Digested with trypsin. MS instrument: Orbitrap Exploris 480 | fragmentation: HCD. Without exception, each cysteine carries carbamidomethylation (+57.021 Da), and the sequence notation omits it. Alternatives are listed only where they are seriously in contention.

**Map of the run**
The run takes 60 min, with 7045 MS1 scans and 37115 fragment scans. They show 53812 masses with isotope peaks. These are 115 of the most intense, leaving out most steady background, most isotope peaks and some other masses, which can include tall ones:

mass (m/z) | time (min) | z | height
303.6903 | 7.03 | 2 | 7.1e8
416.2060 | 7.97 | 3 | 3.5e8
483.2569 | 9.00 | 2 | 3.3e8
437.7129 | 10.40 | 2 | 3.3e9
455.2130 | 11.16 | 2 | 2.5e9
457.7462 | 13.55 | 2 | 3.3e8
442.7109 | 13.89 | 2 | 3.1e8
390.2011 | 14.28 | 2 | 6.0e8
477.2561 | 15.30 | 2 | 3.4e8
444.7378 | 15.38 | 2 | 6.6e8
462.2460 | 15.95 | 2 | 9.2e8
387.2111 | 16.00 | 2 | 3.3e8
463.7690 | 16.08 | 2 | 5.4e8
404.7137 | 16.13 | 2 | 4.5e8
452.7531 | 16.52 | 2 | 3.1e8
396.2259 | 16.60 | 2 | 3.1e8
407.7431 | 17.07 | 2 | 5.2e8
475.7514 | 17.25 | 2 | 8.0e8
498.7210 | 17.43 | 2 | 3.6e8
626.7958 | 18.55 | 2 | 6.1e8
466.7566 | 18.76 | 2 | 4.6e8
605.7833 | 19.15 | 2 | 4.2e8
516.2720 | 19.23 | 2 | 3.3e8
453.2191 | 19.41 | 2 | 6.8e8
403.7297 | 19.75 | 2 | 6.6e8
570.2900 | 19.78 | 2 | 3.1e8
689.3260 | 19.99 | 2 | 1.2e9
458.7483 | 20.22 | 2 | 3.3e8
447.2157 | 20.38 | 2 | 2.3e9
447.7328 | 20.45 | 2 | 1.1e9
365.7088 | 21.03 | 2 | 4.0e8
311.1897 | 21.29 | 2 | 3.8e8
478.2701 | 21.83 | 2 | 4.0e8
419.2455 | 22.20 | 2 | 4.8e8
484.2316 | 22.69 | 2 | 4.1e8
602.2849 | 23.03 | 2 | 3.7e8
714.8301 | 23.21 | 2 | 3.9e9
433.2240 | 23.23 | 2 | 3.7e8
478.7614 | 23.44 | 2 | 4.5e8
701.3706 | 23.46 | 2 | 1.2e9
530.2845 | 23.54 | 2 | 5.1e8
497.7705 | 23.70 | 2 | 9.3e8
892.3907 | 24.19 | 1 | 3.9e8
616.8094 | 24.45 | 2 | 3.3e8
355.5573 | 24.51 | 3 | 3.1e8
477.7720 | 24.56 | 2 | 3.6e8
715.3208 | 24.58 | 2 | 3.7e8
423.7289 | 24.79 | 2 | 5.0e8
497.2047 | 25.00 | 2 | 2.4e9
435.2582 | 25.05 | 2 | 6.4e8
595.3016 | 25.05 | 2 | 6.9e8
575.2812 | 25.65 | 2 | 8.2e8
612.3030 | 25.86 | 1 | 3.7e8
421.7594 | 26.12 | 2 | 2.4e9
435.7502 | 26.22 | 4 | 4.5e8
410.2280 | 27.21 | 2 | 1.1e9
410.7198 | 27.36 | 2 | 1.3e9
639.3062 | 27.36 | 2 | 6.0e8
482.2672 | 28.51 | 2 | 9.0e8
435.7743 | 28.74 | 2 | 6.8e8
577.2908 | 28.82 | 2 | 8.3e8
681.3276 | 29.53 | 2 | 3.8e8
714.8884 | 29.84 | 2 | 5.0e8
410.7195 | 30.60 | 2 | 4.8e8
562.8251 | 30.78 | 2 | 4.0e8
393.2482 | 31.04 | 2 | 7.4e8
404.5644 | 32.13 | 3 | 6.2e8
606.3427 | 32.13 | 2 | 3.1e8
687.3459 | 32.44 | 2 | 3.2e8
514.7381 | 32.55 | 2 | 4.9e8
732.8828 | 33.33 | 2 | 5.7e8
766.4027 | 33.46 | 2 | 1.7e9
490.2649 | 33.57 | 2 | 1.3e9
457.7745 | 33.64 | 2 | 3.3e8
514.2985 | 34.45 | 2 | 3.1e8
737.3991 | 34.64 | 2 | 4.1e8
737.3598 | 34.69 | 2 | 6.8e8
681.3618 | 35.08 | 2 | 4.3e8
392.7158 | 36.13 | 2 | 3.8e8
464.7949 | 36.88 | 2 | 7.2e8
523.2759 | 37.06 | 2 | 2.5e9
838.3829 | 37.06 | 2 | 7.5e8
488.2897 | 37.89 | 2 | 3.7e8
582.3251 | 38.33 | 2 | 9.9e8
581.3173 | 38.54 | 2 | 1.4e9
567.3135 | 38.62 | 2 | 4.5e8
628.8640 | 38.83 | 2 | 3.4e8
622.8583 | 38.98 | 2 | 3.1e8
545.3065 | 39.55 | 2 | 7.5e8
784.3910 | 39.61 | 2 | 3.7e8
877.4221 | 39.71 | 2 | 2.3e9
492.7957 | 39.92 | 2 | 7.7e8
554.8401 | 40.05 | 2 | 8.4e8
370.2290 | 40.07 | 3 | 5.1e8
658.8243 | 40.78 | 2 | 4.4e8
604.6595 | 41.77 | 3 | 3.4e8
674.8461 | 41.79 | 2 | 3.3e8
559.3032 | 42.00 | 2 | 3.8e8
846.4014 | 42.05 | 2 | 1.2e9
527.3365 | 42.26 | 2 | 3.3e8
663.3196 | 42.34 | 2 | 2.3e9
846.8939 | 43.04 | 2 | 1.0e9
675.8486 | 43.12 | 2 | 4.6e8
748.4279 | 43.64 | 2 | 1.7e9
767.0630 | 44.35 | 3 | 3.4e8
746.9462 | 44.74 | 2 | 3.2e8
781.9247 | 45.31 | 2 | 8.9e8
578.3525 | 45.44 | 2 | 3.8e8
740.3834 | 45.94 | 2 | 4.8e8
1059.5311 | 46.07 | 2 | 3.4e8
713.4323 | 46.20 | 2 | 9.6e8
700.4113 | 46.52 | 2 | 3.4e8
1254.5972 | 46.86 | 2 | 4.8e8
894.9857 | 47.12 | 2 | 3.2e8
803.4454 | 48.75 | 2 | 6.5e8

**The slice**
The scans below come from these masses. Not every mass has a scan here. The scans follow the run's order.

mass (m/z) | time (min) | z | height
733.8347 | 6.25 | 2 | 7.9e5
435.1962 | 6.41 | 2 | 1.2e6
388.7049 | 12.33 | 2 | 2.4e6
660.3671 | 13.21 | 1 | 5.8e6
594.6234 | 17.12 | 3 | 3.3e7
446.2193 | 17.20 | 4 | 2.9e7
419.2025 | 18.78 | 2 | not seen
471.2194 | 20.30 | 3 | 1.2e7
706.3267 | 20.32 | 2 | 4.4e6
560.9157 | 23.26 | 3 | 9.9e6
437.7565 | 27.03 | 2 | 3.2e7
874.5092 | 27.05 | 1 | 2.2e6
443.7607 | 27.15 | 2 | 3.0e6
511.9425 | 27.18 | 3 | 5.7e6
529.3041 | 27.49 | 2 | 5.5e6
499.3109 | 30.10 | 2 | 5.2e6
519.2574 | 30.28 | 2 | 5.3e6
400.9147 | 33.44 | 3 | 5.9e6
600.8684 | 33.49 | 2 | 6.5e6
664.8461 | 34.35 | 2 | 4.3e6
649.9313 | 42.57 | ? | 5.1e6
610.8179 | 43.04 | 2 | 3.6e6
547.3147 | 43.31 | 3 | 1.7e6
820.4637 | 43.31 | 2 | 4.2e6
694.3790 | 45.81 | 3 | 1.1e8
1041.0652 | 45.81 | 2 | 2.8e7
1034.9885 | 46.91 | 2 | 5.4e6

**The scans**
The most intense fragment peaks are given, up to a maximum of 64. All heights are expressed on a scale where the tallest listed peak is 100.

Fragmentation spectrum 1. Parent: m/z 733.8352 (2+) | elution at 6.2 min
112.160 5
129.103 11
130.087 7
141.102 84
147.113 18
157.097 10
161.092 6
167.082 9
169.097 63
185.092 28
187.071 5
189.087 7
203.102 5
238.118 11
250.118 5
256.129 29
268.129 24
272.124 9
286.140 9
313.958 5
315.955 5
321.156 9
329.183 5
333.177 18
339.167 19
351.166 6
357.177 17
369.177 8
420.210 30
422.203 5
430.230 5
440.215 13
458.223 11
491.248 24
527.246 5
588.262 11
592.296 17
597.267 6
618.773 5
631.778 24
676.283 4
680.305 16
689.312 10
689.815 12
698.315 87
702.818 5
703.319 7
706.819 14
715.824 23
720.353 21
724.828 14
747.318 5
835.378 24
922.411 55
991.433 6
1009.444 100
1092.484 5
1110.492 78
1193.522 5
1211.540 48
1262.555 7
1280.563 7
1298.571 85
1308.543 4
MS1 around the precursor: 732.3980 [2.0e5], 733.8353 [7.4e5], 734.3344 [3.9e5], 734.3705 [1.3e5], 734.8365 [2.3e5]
Peak labels:
* 147.113 = y1
* 333.177 = y3
* 420.210 = y4
* 491.248 = y5
* 592.296 = y6
* 720.353 = y7
* 835.378 = y8
* 922.411 = y9
* 1009.444 = y10
* 1110.492 = y11
* 1211.540 = y12
* 1298.571 = y13
* 698.315 = y14(2+)
* 169.097 = b2
* 256.129 = b3
* 357.177 = b4
* 458.223 = b5
* 747.318 = b8
* 129.103 = y1-H2O
* 130.087 = y1-NH3
* 703.319 = y7-NH3
* 991.433 = y10-H2O
* 1092.484 = y11-H2O
* 1193.522 = y12-H2O
* 597.267 = y12-H2O(2+)
* 1280.563 = y13-H2O
* 689.312 = y14-H2O(2+)
* 238.118 = b3-H2O
* 339.167 = b4-H2O
* 440.215 = b5-H2O
* 527.246 = b6-H2O
* 141.102 = a2
* 329.183 = a4
* 430.230 = a5
* 724.828 = p-H2O(2+)
* 157.097 = internal PS-CO
* 161.092 = internal ST-CO
* 167.082 = internal PS-H2O
* 185.092 = internal PS
* 187.071 = internal GE
* 189.087 = internal ST
* 203.102 = internal TT
* 268.129 = internal PST-H2O
* 286.140 = internal PST
* 689.815 = y14-H2O(2+) iso1
Ranked matches:
  APSTTSSDQTASGEK (prob. 99%)

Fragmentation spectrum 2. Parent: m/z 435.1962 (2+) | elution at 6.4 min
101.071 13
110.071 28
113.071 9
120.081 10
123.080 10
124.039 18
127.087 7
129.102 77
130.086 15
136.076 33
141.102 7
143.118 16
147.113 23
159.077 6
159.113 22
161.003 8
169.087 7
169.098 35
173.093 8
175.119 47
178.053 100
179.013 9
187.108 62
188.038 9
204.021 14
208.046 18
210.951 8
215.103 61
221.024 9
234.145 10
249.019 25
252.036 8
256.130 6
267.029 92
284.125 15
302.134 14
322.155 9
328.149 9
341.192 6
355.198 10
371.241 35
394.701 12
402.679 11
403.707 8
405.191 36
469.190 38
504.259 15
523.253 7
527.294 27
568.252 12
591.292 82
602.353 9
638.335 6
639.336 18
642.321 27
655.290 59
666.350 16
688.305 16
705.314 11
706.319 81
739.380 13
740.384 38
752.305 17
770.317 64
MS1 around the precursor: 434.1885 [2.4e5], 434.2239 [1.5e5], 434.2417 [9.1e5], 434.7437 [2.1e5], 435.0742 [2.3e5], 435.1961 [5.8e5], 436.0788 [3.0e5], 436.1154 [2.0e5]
Peak labels:
* 175.119 = y1
* 322.155 = y2
* 469.190 = y3
* 655.290 = y5
* 328.149 = y5(2+)
* 770.317 = y6
* 215.103 = b2
* 302.134 = b3
* 405.191 = y3-CH4SO
* 504.259 = y4-CH4SO
* 591.292 = y5-CH4SO
* 706.319 = y6-CH4SO
* 752.305 = y6-H2O
* 284.125 = b3-H2O
* 187.108 = a2
Ranked matches:
  VDSVM(ox)M(ox)R (prob. 99%)

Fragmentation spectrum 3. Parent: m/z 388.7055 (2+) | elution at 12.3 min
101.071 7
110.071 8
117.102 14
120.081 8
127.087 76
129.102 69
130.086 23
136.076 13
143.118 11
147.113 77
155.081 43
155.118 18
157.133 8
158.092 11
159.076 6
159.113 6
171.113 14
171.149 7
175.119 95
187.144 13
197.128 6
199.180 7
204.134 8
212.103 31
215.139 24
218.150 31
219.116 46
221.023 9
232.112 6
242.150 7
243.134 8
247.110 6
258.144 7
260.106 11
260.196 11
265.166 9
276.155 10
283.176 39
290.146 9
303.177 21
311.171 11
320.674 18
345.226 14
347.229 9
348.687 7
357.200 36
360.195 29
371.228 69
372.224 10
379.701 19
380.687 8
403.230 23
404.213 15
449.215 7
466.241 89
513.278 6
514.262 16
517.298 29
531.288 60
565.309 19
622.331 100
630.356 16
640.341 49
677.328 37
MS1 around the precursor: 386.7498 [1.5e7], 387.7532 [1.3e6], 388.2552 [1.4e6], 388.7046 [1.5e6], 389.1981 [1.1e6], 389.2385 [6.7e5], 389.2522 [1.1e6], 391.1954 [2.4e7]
Peak labels:
* 175.119 = y1
* 303.177 = y3
* 466.241 = y4
* 565.309 = y5
* 622.331 = y6
* 360.195 = y7(2+)
* 155.081 = b2
* 212.103 = b3
* 311.171 = b4
* 158.092 = y1-NH3
* 449.215 = y4-NH3
* 127.087 = a2
* 283.176 = a4
* 379.701 = p-H2O(2+)
* 136.076 = Imm-Y
Ranked matches:
  GPGVYGAR (prob. 95%)

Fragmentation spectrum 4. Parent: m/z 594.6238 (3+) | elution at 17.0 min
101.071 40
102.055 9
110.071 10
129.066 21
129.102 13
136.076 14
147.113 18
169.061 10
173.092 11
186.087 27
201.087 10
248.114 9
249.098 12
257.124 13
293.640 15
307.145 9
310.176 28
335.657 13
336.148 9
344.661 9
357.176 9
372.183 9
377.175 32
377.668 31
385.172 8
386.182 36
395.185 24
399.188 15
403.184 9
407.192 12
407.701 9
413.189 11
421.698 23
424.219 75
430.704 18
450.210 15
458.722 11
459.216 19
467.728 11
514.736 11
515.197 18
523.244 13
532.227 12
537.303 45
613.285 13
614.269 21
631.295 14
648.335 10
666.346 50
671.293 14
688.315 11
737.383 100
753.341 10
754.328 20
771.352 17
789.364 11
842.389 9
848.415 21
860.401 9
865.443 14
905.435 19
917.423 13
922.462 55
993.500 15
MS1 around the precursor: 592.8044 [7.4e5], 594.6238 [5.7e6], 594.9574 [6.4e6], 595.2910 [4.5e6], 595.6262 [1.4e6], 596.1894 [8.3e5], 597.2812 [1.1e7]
Peak labels:
* 147.113 = y1
* 310.176 = y2
* 424.219 = y3
* 537.303 = y4
* 666.346 = y5
* 737.383 = y6
* 865.443 = y7
* 922.462 = y8
* 993.500 = y9
* 403.184 = b3
* 532.227 = b4
* 631.295 = b5
* 688.315 = b6
* 344.661 = b6(2+)
* 789.364 = b7
* 395.185 = b7(2+)
* 860.401 = b8
* 430.704 = b8(2+)
* 917.423 = b9
* 459.216 = b9(2+)
* 523.244 = b10(2+)
* 129.102 = y1-H2O
* 407.192 = y3-NH3
* 648.335 = y5-H2O
* 848.415 = y7-NH3
* 905.435 = y8-NH3
* 248.114 = b2-H2O
* 249.098 = b2-NH3
* 385.172 = b3-H2O
* 515.197 = b4-NH3
* 613.285 = b5-H2O
* 614.269 = b5-NH3
* 307.145 = b5-H2O(2+)
* 671.293 = b6-NH3
* 335.657 = b6-H2O(2+)
* 336.148 = b6-NH3(2+)
* 771.352 = b7-H2O
* 386.182 = b7-H2O(2+)
* 842.389 = b8-H2O
* 421.698 = b8-H2O(2+)
* 450.210 = b9-H2O(2+)
* 514.736 = b10-NH3(2+)
* 101.071 = a1
* 129.066 = internal AG
* 173.092 = internal TA
* 186.087 = internal GQ
* 201.087 = internal AE
* 257.124 = internal AGQ
* 357.176 = internal EIN
* 102.055 = Imm-E
* 110.071 = Imm-H
* 136.076 = Imm-Y
Ranked matches:
  QHHEVGTAGQAEINYK (prob. 99%)

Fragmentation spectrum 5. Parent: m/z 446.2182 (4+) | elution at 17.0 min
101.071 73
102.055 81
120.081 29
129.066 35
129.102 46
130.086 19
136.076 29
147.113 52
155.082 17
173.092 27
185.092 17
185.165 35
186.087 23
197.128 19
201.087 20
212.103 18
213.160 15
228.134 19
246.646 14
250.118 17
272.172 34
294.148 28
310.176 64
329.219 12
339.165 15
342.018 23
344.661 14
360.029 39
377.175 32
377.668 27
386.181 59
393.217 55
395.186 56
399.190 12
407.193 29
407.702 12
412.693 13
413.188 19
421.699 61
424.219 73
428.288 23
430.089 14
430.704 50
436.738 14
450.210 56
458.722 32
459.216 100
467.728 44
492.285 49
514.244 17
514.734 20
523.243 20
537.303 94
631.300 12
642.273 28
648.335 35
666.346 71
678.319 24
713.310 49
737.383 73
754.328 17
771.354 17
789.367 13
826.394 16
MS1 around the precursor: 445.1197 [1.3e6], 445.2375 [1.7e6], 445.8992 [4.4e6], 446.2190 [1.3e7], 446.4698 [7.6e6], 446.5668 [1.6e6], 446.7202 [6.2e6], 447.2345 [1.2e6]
Same neutral mass as scan 4, at another charge and at about the same time. Recurring here: scan 4's b9(2+), b10(2+), y1, y2, y3, y4, y5 and y6.
Peak labels:
* 147.113 = y1
* 310.176 = y2
* 424.219 = y3
* 537.303 = y4
* 666.346 = y5
* 737.383 = y6
* 631.300 = b5
* 344.661 = b6(2+)
* 789.367 = b7
* 395.186 = b7(2+)
* 430.704 = b8(2+)
* 459.216 = b9(2+)
* 523.243 = b10(2+)
* 129.102 = y1-H2O
* 130.086 = y1-NH3
* 407.193 = y3-NH3
* 648.335 = y5-H2O
* 771.354 = b7-H2O
* 386.181 = b7-H2O(2+)
* 421.699 = b8-H2O(2+)
* 450.210 = b9-H2O(2+)
* 514.244 = b10-H2O(2+)
* 514.734 = b10-NH3(2+)
* 101.071 = a1
* 129.066 = internal AG
* 155.082 = internal TA-H2O
* 173.092 = internal TA
* 186.087 = internal GQ
* 201.087 = internal AE
* 228.134 = internal IN
* 102.055 = Imm-E
* 136.076 = Imm-Y
Ranked matches:
  QHHEVGTAGQAEINYK (prob. 99%)

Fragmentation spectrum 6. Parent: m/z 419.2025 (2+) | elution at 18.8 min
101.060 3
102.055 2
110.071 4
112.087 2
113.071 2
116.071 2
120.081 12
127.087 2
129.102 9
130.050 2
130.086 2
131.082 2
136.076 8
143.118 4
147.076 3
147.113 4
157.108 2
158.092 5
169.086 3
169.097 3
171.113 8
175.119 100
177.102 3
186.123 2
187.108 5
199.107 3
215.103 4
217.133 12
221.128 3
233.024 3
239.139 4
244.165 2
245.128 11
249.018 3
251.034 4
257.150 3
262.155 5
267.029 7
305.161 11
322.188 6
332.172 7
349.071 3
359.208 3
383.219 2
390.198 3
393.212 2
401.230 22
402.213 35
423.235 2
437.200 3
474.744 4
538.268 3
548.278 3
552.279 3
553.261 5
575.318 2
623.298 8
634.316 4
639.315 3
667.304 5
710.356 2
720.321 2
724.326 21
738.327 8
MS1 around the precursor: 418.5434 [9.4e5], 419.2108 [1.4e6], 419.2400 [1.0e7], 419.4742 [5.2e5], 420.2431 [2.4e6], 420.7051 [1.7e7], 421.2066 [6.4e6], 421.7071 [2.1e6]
Relative to scan 2, the neutral mass is about 31.99 Da lighter. The peaks in common include scan 2's b2 and y1. Moved by the same mass: that scan's y3 to 437.200, y5 to 623.298, y6 to 738.327.
Peak labels:
* 175.119 = y1
* 437.200 = y3
* 623.298 = y5
* 738.327 = y6
* 215.103 = b2
* 157.108 = y1-H2O
* 158.092 = y1-NH3
* 720.321 = y6-H2O
* 187.108 = a2
* 112.087 = Imm-R-NH3
Ranked matches:
  VDSVMMR (prob. 90%)

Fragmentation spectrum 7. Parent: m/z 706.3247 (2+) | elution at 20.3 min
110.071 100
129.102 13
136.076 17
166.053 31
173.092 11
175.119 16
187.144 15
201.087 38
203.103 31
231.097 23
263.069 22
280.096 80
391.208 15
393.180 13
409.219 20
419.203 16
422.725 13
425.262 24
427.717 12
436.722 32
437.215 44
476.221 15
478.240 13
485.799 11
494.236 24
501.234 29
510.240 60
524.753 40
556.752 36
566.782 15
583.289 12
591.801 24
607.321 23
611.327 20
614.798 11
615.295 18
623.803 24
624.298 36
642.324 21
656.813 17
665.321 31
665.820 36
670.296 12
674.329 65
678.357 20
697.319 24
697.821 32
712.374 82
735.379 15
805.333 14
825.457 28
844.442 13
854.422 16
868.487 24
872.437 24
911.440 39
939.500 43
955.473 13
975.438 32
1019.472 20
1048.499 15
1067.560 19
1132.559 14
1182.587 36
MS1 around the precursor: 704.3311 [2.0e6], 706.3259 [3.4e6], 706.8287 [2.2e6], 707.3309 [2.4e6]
Peak labels:
* 166.053 = y1
* 280.096 = y2
* 393.180 = y3
* 805.333 = y7
* 975.438 = y9
* 556.752 = y10(2+)
* 201.087 = b2
* 437.215 = b4
* 494.236 = b5
* 607.321 = b6
* 678.357 = b7
* 735.379 = b8
* 872.437 = b9
* 436.722 = b9(2+)
* 1019.472 = b10
* 510.240 = b10(2+)
* 1132.559 = b11
* 566.782 = b11(2+)
* 623.803 = b12(2+)
* 263.069 = y2-NH3
* 670.296 = y6-CH4SO
* 911.440 = y9-CH4SO
* 1048.499 = y10-CH4SO
* 524.753 = y10-CH4SO(2+)
* 419.203 = b4-H2O
* 476.221 = b5-H2O
* 854.422 = b9-H2O
* 427.717 = b9-H2O(2+)
* 955.473 = b10-CH4SO
* 501.234 = b10-H2O(2+)
* 614.798 = b12-H2O(2+)
* 615.295 = b12-NH3(2+)
* 173.092 = a2
* 409.219 = a4
* 844.442 = a9
* 674.329 = p-CH4SO(2+)
* 697.319 = p-H2O(2+)
* 110.071 = Imm-H
* 697.821 = p-H2O(2+) iso1
Ranked matches:
  EAVHGLAGHM(ox)INM(ox) (prob. 99%)
Further peaks fit a co-eluting peptide: TEDGANITADHIR (2+, m/z 706.84): y1 175.119, b2 231.097, y3 425.262, y5 611.327, y6 712.374, y7 825.457, y8 939.500, y10 1067.560, y11 1182.587

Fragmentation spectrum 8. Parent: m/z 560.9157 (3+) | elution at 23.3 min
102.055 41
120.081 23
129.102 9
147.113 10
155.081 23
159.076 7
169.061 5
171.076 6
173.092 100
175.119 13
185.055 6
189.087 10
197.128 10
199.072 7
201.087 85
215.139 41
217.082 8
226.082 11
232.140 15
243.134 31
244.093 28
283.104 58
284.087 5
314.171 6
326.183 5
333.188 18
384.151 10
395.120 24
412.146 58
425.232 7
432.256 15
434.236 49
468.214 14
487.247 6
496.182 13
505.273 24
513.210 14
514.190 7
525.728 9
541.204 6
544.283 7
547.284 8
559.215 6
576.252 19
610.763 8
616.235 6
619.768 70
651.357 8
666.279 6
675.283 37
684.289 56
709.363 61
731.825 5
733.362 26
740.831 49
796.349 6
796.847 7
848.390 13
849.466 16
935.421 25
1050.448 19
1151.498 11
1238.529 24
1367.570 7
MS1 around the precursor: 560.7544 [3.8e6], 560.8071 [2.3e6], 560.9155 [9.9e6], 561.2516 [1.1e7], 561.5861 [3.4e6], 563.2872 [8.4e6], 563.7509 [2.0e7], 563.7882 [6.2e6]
Peak labels:
* 147.113 = y1
* 432.256 = y3
* 547.284 = y4
* 733.362 = y5
* 848.390 = y6
* 935.421 = y7
* 468.214 = y7(2+)
* 1050.448 = y8
* 525.728 = y8(2+)
* 1151.498 = y9
* 576.252 = y9(2+)
* 1238.529 = y10
* 619.768 = y10(2+)
* 1367.570 = y11
* 684.289 = y11(2+)
* 740.831 = y12(2+)
* 201.087 = b2
* 314.171 = b3
* 129.102 = y1-H2O
* 610.763 = y10-H2O(2+)
* 675.283 = y11-H2O(2+)
* 731.825 = y12-H2O(2+)
* 796.349 = y13-H2O(2+)
* 173.092 = a2
* 171.076 = internal ST-H2O
* 189.087 = internal ST
* 199.072 = internal ES-H2O
* 215.139 = internal EI-CO
* 217.082 = internal ES
* 243.134 = internal EI
* 102.055 = Imm-E
* 796.847 = y13-H2O(2+) iso1
Ranked matches:
  AEIESTDSDWDREK (prob. 99%)

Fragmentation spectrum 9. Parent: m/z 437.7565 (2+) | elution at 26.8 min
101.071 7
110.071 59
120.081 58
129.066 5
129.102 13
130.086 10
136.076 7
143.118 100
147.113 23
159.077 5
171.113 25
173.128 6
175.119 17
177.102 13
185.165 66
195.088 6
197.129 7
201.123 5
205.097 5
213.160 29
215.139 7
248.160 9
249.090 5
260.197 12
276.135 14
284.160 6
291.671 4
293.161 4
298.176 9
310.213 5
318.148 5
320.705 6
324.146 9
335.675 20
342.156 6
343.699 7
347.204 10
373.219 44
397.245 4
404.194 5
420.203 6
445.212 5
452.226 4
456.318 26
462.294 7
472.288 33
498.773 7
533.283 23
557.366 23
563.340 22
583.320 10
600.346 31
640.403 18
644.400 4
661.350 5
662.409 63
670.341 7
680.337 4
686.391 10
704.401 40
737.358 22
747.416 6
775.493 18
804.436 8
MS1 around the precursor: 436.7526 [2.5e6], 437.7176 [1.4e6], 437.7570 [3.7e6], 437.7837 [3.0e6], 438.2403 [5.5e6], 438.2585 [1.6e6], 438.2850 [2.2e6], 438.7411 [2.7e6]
Peak labels:
* 147.113 = y1
* 260.197 = y2
* 456.318 = y4
* 557.366 = y5
* 704.401 = y6
* 171.113 = b2
* 318.148 = b3
* 129.102 = y1-H2O
* 130.086 = y1-NH3
* 640.403 = y6-CH4SO
* 686.391 = y6-H2O
* 343.699 = y6-H2O(2+)
* 143.118 = a2
* 298.176 = internal TPV
* 310.213 = internal PVI
* 445.212 = internal M(ox)TPV
Ranked matches:
  GLM(ox)TPVIK (prob. 99%)
Further peaks fit a co-eluting peptide: AGFQVPTR (2+, m/z 438.24): b2 129.066, y1 175.119, b3 276.135, y3 373.219, b4 404.194, y4 472.288, y5 600.346, y6 747.416, y7 804.436

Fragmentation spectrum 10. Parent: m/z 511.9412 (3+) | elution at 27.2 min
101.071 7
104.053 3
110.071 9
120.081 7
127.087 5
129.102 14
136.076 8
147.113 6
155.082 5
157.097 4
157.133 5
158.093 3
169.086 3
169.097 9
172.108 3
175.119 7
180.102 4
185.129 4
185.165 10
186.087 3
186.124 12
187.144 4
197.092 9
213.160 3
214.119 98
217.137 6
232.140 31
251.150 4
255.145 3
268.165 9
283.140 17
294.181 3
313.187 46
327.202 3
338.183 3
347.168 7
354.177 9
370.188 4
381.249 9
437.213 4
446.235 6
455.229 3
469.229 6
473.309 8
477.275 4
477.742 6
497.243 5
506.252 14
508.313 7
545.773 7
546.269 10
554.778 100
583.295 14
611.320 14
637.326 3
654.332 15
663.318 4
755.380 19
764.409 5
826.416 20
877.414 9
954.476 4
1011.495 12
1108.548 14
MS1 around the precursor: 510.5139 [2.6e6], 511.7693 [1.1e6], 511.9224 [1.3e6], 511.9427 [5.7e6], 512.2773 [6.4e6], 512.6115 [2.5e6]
Peak labels:
* 175.119 = y1
* 232.140 = y2
* 347.168 = y3
* 446.235 = y4
* 583.295 = y5
* 654.332 = y6
* 755.380 = y7
* 826.416 = y8
* 954.476 = y9
* 477.742 = y9(2+)
* 1011.495 = y10
* 506.252 = y10(2+)
* 1108.548 = y11
* 554.778 = y11(2+)
* 611.320 = y12(2+)
* 214.119 = b2
* 313.187 = b3
* 158.093 = y1-NH3
* 469.229 = y9-NH3(2+)
* 497.243 = y10-H2O(2+)
* 545.773 = y11-H2O(2+)
* 546.269 = y11-NH3(2+)
* 197.092 = b2-NH3
* 186.124 = a2
* 127.087 = internal PG-CO
* 155.082 = internal PG
* 185.165 = internal VI-CO
* 186.087 = internal GQ
* 213.160 = internal VI
* 268.165 = internal IPG
* 283.140 = internal PGQ
* 327.202 = internal NVI
* 354.177 = internal PGQA
* 101.071 = Imm-Q
* 110.071 = Imm-H
Ranked matches:
  VNVIPGQATAHVDGR (prob. 99%)

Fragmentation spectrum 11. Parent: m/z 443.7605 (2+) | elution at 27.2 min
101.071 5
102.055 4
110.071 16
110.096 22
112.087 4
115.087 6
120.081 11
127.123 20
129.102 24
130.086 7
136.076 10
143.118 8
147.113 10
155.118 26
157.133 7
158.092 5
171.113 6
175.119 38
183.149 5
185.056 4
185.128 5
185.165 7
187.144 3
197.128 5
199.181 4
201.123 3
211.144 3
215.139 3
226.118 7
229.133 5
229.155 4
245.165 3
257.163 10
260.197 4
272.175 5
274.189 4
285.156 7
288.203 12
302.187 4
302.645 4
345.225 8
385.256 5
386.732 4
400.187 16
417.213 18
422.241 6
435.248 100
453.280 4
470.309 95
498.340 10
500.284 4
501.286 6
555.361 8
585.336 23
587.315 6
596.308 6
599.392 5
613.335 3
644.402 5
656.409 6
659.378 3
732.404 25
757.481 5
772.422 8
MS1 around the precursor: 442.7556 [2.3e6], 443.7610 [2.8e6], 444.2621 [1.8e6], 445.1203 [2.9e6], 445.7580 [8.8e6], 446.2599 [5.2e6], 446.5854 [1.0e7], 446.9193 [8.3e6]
Peak labels:
* 175.119 = y1
* 274.189 = y2
* 470.309 = y4
* 585.336 = y5
* 732.404 = y6
* 155.118 = b1
* 302.187 = b2
* 417.213 = b3
* 613.335 = b5
* 158.092 = y1-NH3
* 257.163 = y2-NH3
* 453.280 = y4-NH3
* 285.156 = b2-NH3
* 400.187 = b3-NH3
* 596.308 = b5-NH3
* 127.123 = a1
* 435.248 = p-NH3(2+)
* 197.128 = internal PV
* 112.087 = Imm-R-NH3
* 120.081 = Imm-F
Ranked matches:
  (+26)-KFDPVVR (prob. 90%)

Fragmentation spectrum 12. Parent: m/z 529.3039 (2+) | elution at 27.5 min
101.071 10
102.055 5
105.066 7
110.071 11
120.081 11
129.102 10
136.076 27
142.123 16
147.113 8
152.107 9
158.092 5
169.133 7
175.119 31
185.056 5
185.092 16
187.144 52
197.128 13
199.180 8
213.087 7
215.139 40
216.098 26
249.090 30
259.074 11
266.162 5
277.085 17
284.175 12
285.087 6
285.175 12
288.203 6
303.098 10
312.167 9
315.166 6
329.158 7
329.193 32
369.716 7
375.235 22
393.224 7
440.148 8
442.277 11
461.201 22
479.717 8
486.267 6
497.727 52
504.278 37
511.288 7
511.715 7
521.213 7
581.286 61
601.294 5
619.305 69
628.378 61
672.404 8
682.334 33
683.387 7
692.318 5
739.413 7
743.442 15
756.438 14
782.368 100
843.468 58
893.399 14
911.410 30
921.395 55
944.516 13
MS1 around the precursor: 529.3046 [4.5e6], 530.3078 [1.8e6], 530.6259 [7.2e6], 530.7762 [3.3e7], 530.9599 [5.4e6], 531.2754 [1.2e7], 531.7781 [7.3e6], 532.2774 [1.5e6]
Peak labels:
* 175.119 = y1
* 329.193 = y3
* 442.277 = y4
* 628.378 = y6
* 756.438 = y7
* 843.468 = y8
* 944.516 = y9
* 215.139 = b2
* 158.092 = y1-NH3
* 312.167 = y3-NH3
* 739.413 = y7-NH3
* 369.716 = y7-H2O(2+)
* 197.128 = b2-H2O
* 511.288 = b5-H2O
* 187.144 = a2
* 315.166 = internal SQV
* 101.071 = Imm-Q
Ranked matches:
  LTSQVSLPGR (prob. 99%)

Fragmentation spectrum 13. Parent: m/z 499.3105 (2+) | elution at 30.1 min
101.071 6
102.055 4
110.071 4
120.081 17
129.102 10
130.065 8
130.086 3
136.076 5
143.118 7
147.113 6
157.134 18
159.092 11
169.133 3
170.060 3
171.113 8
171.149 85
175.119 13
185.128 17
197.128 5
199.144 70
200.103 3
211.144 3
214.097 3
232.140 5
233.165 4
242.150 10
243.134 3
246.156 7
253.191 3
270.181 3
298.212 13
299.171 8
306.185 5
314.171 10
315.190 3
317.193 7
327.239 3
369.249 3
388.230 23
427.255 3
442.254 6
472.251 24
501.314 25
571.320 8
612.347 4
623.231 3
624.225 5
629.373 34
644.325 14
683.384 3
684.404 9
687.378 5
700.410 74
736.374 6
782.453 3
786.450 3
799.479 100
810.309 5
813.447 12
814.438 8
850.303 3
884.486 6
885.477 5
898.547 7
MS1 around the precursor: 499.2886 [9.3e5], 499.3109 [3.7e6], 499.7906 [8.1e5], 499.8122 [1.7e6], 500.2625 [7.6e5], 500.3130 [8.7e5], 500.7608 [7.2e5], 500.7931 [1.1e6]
Peak labels:
* 175.119 = y1
* 246.156 = y2
* 317.193 = y3
* 388.230 = y4
* 501.314 = y5
* 629.373 = y6
* 315.190 = y6(2+)
* 700.410 = y7
* 799.479 = y8
* 898.547 = y9
* 199.144 = b2
* 298.212 = b3
* 369.249 = b4
* 612.347 = y6-NH3
* 683.384 = y7-NH3
* 782.453 = y8-NH3
* 171.149 = a2
* 143.118 = internal VA-CO
* 157.134 = internal LA-CO
* 171.113 = internal VA
* 185.128 = internal LA
* 200.103 = internal AQ
* 242.150 = internal QL
* 270.181 = internal VVA
* 299.171 = internal VAQ
* 101.071 = Imm-Q
Ranked matches:
  VVVAQLAAAR (prob. 99%)

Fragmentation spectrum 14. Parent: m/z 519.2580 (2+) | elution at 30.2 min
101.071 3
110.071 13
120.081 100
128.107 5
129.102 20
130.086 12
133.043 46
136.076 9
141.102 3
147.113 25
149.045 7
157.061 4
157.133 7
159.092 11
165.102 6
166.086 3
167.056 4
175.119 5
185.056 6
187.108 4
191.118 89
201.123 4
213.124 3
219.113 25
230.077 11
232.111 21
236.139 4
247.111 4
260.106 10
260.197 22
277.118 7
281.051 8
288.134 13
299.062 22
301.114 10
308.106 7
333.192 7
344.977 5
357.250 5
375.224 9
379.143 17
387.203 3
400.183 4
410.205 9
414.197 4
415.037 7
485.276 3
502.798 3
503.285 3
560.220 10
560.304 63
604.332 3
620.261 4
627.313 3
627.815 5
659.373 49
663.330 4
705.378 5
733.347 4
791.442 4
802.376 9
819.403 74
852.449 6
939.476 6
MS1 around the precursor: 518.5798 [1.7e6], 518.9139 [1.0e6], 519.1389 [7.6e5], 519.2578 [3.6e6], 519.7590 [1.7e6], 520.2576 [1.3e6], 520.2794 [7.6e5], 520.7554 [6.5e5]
Peak labels:
* 147.113 = y1
* 260.197 = y2
* 375.224 = y3
* 503.285 = y4
* 560.304 = y5
* 659.373 = y6
* 819.403 = y7
* 410.205 = y7(2+)
* 219.113 = b2
* 379.143 = b3
* 129.102 = y1-H2O
* 130.086 = y1-NH3
* 485.276 = y4-H2O
* 802.376 = y7-NH3
* 191.118 = a2
* 232.111 = internal CV-CO
* 260.106 = internal CV
* 301.114 = internal GQD
* 308.106 = internal FC
* 400.183 = internal VGQD
* 414.197 = internal GQDL
* 101.071 = Imm-Q
* 120.081 = Imm-F
* 133.043 = Imm-C(cam)
Ranked matches:
  AFCVGQDLK (prob. 99%)
Further peaks fit a co-eluting peptide: VSFTIESGAK (2+, m/z 519.78): b2 187.108, y6 604.332, y7 705.378, y8 852.449, y9 939.476

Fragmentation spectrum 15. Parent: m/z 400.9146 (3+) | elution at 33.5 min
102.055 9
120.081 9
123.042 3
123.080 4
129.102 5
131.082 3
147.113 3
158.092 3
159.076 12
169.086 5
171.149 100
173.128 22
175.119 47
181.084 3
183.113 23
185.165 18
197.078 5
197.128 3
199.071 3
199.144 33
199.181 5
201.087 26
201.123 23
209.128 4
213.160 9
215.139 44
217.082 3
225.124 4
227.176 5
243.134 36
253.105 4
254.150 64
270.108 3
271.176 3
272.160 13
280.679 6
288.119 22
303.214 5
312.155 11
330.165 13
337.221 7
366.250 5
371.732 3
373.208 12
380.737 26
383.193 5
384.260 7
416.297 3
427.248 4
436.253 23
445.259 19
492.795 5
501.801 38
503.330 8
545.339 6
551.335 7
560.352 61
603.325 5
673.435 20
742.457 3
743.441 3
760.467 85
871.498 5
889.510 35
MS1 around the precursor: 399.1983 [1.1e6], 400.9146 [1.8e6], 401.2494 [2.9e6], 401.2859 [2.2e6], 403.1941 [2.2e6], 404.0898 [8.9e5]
Peak labels:
* 175.119 = y1
* 303.214 = y2
* 416.297 = y3
* 503.330 = y4
* 560.352 = y5
* 280.679 = y5(2+)
* 673.435 = y6
* 337.221 = y6(2+)
* 760.467 = y7
* 380.737 = y7(2+)
* 889.510 = y8
* 445.259 = y8(2+)
* 501.801 = y9(2+)
* 551.335 = y10(2+)
* 199.144 = b2
* 158.092 = y1-NH3
* 742.457 = y7-H2O
* 743.441 = y7-NH3
* 371.732 = y7-H2O(2+)
* 871.498 = y8-H2O
* 436.253 = y8-H2O(2+)
* 492.795 = y9-H2O(2+)
* 171.149 = a2
* 173.128 = internal SL-CO
* 183.113 = internal SL-H2O
* 185.165 = internal VL-CO
* 199.071 = internal ES-H2O
* 201.123 = internal SL
* 213.160 = internal VL
* 215.139 = internal LE-CO
* 217.082 = internal ES
* 225.124 = internal LE-H2O
* 243.134 = internal LE
* 312.155 = internal LES-H2O
* 330.165 = internal LES
* 102.055 = Imm-E
Ranked matches:
  VVLESLGSIKR (prob. 99%)

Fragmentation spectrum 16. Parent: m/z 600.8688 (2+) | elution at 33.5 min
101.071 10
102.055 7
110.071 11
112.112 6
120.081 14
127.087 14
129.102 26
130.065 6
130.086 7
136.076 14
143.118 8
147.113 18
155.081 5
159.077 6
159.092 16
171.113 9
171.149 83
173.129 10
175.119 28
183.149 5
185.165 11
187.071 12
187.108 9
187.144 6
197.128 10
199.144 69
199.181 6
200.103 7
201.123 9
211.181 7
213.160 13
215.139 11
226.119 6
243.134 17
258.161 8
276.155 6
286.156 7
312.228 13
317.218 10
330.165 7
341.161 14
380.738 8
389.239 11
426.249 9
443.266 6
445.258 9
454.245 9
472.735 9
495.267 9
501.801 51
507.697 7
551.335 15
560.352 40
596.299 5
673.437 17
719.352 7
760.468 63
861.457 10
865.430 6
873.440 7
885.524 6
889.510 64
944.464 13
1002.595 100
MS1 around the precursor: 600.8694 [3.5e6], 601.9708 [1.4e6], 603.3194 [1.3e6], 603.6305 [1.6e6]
Same neutral mass as scan 15, at another charge and at about the same time. Shared peaks include scan 15's y5, y6, y7, y7(2+), y8, y8(2+), y9(2+) and y10(2+).
Peak labels:
* 175.119 = y1
* 560.352 = y5
* 673.437 = y6
* 760.468 = y7
* 380.738 = y7(2+)
* 889.510 = y8
* 445.258 = y8(2+)
* 1002.595 = y9
* 501.801 = y9(2+)
* 551.335 = y10(2+)
* 199.144 = b2
* 312.228 = b3
* 171.149 = a2
* 143.118 = internal LG-CO
* 171.113 = internal LG
* 173.129 = internal SL-CO
* 185.165 = internal VL-CO
* 201.123 = internal SL
* 213.160 = internal VL
* 215.139 = internal LE-CO
* 243.134 = internal LE
* 330.165 = internal LES
* 102.055 = Imm-E
Ranked matches:
  VVLESLGSIKR (prob. 99%)

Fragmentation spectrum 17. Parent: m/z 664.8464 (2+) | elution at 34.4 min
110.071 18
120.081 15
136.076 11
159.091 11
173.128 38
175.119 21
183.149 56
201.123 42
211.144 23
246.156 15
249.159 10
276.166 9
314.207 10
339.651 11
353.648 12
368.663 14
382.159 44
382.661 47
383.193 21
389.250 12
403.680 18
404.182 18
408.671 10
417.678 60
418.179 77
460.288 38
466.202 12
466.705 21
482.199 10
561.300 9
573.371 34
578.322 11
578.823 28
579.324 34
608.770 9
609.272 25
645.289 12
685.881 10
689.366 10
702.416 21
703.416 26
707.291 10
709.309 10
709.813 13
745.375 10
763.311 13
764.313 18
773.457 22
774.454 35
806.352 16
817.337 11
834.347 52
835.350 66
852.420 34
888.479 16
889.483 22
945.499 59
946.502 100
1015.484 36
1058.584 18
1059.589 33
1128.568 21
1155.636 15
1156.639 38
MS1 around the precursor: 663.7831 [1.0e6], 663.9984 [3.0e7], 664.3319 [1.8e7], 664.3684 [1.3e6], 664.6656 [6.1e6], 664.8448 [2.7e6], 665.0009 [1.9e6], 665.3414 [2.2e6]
Peak labels:
* 175.119 = y1
* 246.156 = y2
* 561.300 = y5
* 852.420 = y7
* 1015.484 = y8
* 1128.568 = y9
* 201.123 = b2
* 314.207 = b3
* 173.128 = a2
* 136.076 = Imm-Y
Ranked matches:
  TVIYYQVTDAR (prob. 95%)

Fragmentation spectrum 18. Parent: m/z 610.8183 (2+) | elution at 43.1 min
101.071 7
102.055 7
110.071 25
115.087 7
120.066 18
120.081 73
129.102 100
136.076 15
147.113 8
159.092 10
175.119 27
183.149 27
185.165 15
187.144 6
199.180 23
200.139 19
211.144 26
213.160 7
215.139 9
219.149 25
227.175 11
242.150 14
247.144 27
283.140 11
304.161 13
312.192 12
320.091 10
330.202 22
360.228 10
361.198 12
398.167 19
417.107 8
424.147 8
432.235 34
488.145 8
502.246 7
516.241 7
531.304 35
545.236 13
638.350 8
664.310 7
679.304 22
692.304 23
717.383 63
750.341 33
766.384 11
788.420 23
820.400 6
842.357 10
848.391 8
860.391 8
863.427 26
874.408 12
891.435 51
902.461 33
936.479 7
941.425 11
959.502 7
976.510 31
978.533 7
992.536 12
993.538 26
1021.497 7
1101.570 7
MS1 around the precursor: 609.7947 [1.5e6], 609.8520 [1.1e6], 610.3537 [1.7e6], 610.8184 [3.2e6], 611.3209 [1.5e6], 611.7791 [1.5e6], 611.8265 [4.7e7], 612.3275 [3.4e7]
Peak labels: no assignments
Ranked matches: no confident match

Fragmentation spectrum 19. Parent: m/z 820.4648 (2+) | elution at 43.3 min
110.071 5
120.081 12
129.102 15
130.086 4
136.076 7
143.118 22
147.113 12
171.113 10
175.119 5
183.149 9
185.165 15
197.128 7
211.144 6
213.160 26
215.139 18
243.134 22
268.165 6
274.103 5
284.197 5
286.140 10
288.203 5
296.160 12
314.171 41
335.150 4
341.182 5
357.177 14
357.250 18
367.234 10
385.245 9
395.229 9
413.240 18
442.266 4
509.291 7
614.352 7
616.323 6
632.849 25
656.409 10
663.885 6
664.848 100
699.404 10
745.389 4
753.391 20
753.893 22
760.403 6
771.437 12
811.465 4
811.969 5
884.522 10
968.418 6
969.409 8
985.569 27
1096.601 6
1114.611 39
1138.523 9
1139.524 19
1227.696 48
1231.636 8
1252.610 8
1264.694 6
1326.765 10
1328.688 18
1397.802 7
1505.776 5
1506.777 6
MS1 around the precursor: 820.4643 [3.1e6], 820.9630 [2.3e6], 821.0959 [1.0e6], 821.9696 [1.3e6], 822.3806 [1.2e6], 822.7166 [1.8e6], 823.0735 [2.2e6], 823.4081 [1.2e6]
Peak labels:
* 147.113 = y1
* 357.250 = y3
* 656.409 = y6
* 771.437 = y7
* 884.522 = y8
* 985.569 = y9
* 1114.611 = y10
* 1227.696 = y11
* 614.352 = y11(2+)
* 1326.765 = y12
* 663.885 = y12(2+)
* 1397.802 = y13
* 699.404 = y13(2+)
* 243.134 = b2
* 314.171 = b3
* 413.240 = b4
* 129.102 = y1-H2O
* 130.086 = y1-NH3
* 1096.601 = y10-H2O
* 296.160 = b3-H2O
* 395.229 = b4-H2O
* 215.139 = a2
* 385.245 = a4
* 811.465 = p-H2O(2+)
* 143.118 = internal AV-CO
* 171.113 = internal AV
* 183.149 = internal PI-CO
* 185.165 = internal VL-CO
* 211.144 = internal PI
* 213.160 = internal VL
* 284.197 = internal LAV
* 811.969 = p-H2O(2+) iso1
Ranked matches:
  ELAVLETLDNGKPIK (prob. 99%)

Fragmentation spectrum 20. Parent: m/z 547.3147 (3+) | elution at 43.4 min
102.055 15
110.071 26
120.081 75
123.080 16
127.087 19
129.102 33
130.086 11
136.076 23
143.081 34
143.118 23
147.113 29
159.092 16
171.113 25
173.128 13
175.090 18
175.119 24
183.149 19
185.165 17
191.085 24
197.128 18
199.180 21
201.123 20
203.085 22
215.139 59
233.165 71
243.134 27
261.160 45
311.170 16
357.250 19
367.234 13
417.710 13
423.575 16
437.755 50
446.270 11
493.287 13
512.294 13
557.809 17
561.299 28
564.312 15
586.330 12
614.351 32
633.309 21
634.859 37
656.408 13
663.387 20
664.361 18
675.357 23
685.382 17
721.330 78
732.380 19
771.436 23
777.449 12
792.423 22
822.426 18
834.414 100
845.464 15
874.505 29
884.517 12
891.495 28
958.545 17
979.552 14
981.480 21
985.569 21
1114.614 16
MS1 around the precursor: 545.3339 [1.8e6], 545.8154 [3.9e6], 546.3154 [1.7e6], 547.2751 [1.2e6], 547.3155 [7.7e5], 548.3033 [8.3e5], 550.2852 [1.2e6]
The same neutral mass as scan 19, at another charge and at about the same time. Recurring here: scan 19's y1, y3, y6, y7, y8, y9, y10 and y11(2+).
Peak labels:
* 147.113 = y1
* 357.250 = y3
* 656.408 = y6
* 771.436 = y7
* 884.517 = y8
* 985.569 = y9
* 493.287 = y9(2+)
* 1114.614 = y10
* 557.809 = y10(2+)
* 614.351 = y11(2+)
* 243.134 = b2
* 129.102 = y1-H2O
* 130.086 = y1-NH3
* 102.055 = a1
* 215.139 = a2
Ranked matches:
  ELAVLETLDNGKPIK (prob. 99%)

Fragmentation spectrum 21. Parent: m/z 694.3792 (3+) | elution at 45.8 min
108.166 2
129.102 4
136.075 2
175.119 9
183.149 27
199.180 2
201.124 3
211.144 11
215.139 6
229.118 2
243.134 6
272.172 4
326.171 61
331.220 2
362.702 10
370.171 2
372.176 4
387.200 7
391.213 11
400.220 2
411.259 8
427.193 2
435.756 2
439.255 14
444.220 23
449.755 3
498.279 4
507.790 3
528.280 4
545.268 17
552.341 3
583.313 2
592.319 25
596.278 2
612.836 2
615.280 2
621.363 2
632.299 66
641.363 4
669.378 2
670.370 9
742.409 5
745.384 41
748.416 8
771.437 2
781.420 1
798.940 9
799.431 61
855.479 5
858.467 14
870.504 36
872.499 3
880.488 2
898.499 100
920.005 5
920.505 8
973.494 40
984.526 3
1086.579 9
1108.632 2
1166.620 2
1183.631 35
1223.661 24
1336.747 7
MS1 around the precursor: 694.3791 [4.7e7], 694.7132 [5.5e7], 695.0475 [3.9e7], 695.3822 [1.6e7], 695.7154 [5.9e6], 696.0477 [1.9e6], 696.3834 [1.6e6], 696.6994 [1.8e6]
Peak labels:
* 175.119 = y1
* 387.200 = y3
* 444.220 = y4
* 545.268 = y5
* 632.299 = y6
* 745.384 = y7
* 858.467 = y8
* 973.494 = y9
* 1086.579 = y10
* 1183.631 = y11
* 592.319 = y11(2+)
* 670.370 = y13(2+)
* 528.280 = b4
* 641.363 = b5
* 742.409 = b6
* 799.431 = b7
* 400.220 = b7(2+)
* 898.499 = b8
* 449.755 = b8(2+)
* 498.279 = b9(2+)
* 1108.632 = b10
* 1223.661 = b11
* 1336.747 = b12
* 370.171 = y3-NH3
* 427.193 = y4-NH3
* 583.313 = y11-H2O(2+)
* 362.702 = b6-H2O(2+)
* 781.420 = b7-H2O
* 391.213 = b7-H2O(2+)
* 880.488 = b8-H2O
* 771.437 = a7
* 870.504 = a8
* 183.149 = internal PI-CO
* 201.124 = internal IS
* 211.144 = internal PI
* 215.139 = internal LT
* 229.118 = internal ID
* 243.134 = internal IE
* 326.171 = internal PID
* 372.176 = internal IEE
* 439.255 = internal PIDI
* 552.341 = internal PIDII
Ranked matches:
  RIEELTGVPIDIISTGPDR (prob. 99%)

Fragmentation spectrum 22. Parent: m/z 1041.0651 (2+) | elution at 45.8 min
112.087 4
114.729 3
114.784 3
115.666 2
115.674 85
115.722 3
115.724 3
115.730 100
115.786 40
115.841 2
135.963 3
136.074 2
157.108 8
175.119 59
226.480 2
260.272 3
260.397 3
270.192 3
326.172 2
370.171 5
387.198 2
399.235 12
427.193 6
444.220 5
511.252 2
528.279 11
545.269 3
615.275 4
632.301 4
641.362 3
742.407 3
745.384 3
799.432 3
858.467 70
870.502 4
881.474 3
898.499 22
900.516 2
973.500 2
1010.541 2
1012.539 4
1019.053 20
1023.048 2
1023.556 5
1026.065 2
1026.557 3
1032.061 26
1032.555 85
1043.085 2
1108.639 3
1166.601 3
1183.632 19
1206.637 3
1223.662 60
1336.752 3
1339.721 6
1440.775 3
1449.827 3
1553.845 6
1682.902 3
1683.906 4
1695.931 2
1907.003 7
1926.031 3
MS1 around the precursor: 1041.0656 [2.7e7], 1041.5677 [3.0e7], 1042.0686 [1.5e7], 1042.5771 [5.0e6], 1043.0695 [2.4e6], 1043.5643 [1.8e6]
The same neutral mass as scan 21, at another charge and at about the same time. Recurring here: that scan's y3, y4, y5, y6, y7, y8, y9 and y11.
Peak labels:
* 175.119 = y1
* 387.198 = y3
* 444.220 = y4
* 545.269 = y5
* 632.301 = y6
* 745.384 = y7
* 858.467 = y8
* 973.500 = y9
* 1183.632 = y11
* 1339.721 = y13
* 1440.775 = y14
* 1553.845 = y15
* 1682.902 = y16
* 270.192 = b2
* 399.235 = b3
* 528.279 = b4
* 641.362 = b5
* 742.407 = b6
* 799.432 = b7
* 898.499 = b8
* 1108.639 = b10
* 1223.662 = b11
* 1336.752 = b12
* 1449.827 = b13
* 1907.003 = b18
* 157.108 = y1-H2O
* 370.171 = y3-NH3
* 427.193 = y4-NH3
* 615.275 = y6-NH3
* 1166.601 = y11-NH3
* 511.252 = b4-NH3
* 881.474 = b8-NH3
* 1206.637 = b11-NH3
* 870.502 = a8
* 1032.061 = p-H2O(2+)
* 1032.555 = p-NH3(2+)
* 326.172 = internal PID
* 112.087 = Imm-R-NH3
* 1683.906 = y16 iso1
Ranked matches:
  RIEELTGVPIDIISTGPDR (prob. 99%)

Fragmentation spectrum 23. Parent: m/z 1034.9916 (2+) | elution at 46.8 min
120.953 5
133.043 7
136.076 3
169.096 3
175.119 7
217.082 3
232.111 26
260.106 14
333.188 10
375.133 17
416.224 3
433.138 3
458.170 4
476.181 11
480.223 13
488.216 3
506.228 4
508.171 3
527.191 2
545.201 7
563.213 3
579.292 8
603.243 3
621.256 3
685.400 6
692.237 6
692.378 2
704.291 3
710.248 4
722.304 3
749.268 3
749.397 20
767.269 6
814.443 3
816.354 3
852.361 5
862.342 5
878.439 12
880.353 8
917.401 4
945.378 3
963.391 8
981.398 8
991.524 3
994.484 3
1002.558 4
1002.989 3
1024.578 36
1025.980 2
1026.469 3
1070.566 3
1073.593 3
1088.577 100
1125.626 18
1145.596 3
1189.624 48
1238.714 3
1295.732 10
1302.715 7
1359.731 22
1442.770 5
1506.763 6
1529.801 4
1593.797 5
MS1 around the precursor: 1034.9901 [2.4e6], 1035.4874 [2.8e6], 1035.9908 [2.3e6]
Peak labels:
* 175.119 = y1
* 333.188 = y3
* 480.223 = y4
* 579.292 = y5
* 692.378 = y6
* 749.397 = y7
* 878.439 = y8
* 991.524 = y9
* 1088.577 = y10
* 1189.624 = y11
* 1302.715 = y12
* 1359.731 = y13
* 1506.763 = y14
* 1593.797 = y15
* 260.106 = b2
* 375.133 = b3
* 476.181 = b4
* 563.213 = b5
* 710.248 = b6
* 767.269 = b7
* 880.353 = b8
* 981.398 = b9
* 416.224 = y4-CH4SO
* 685.400 = y7-CH4SO
* 814.443 = y8-CH4SO
* 1024.578 = y10-CH4SO
* 1070.566 = y10-H2O
* 1125.626 = y11-CH4SO
* 1238.714 = y12-CH4SO
* 1295.732 = y13-CH4SO
* 1442.770 = y14-CH4SO
* 1529.801 = y15-CH4SO
* 458.170 = b4-H2O
* 545.201 = b5-H2O
* 692.237 = b6-H2O
* 816.354 = b8-CH4SO
* 862.342 = b8-H2O
* 917.401 = b9-CH4SO
* 963.391 = b9-H2O
* 133.043 = a1
* 232.111 = a2
* 852.361 = a8
* 1002.989 = p-CH4SO(2+)
* 1025.980 = p-H2O(2+)
* 1026.469 = p-NH3(2+)
* 217.082 = internal DT
Ranked matches:
  CVDTSM(ox)GLTPLEGLVM(ox)GTR (prob. 99%)

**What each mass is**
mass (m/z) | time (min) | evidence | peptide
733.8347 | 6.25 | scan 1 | APSTTSSDQTASGEK
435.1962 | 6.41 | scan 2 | VDSVM(ox)M(ox)R
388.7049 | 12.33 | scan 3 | GPGVYGAR
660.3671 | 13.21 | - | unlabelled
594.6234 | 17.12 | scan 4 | QHHEVGTAGQAEINYK
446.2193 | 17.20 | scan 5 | QHHEVGTAGQAEINYK
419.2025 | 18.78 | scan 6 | VDSVMMR
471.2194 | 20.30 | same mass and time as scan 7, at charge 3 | EAVHGLAGHM(ox)INM(ox)
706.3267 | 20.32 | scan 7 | EAVHGLAGHM(ox)INM(ox)
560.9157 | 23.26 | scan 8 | AEIESTDSDWDREK
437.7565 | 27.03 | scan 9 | GLM(ox)TPVIK
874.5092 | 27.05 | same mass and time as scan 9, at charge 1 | GLM(ox)TPVIK
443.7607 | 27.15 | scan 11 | (+26)-KFDPVVR
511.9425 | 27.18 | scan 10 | VNVIPGQATAHVDGR
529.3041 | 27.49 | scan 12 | LTSQVSLPGR
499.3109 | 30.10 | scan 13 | VVVAQLAAAR
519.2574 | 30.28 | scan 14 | AFCVGQDLK
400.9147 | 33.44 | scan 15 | VVLESLGSIKR
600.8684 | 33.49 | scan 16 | VVLESLGSIKR
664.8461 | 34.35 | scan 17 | TVIYYQVTDAR
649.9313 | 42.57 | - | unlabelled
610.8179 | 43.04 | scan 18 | unlabelled
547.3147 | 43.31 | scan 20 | ELAVLETLDNGKPIK
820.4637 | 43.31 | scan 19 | ELAVLETLDNGKPIK
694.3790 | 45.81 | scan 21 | RIEELTGVPIDIISTGPDR
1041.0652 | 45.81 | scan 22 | RIEELTGVPIDIISTGPDR
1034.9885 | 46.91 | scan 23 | CVDTSM(ox)GLTPLEGLVM(ox)GTR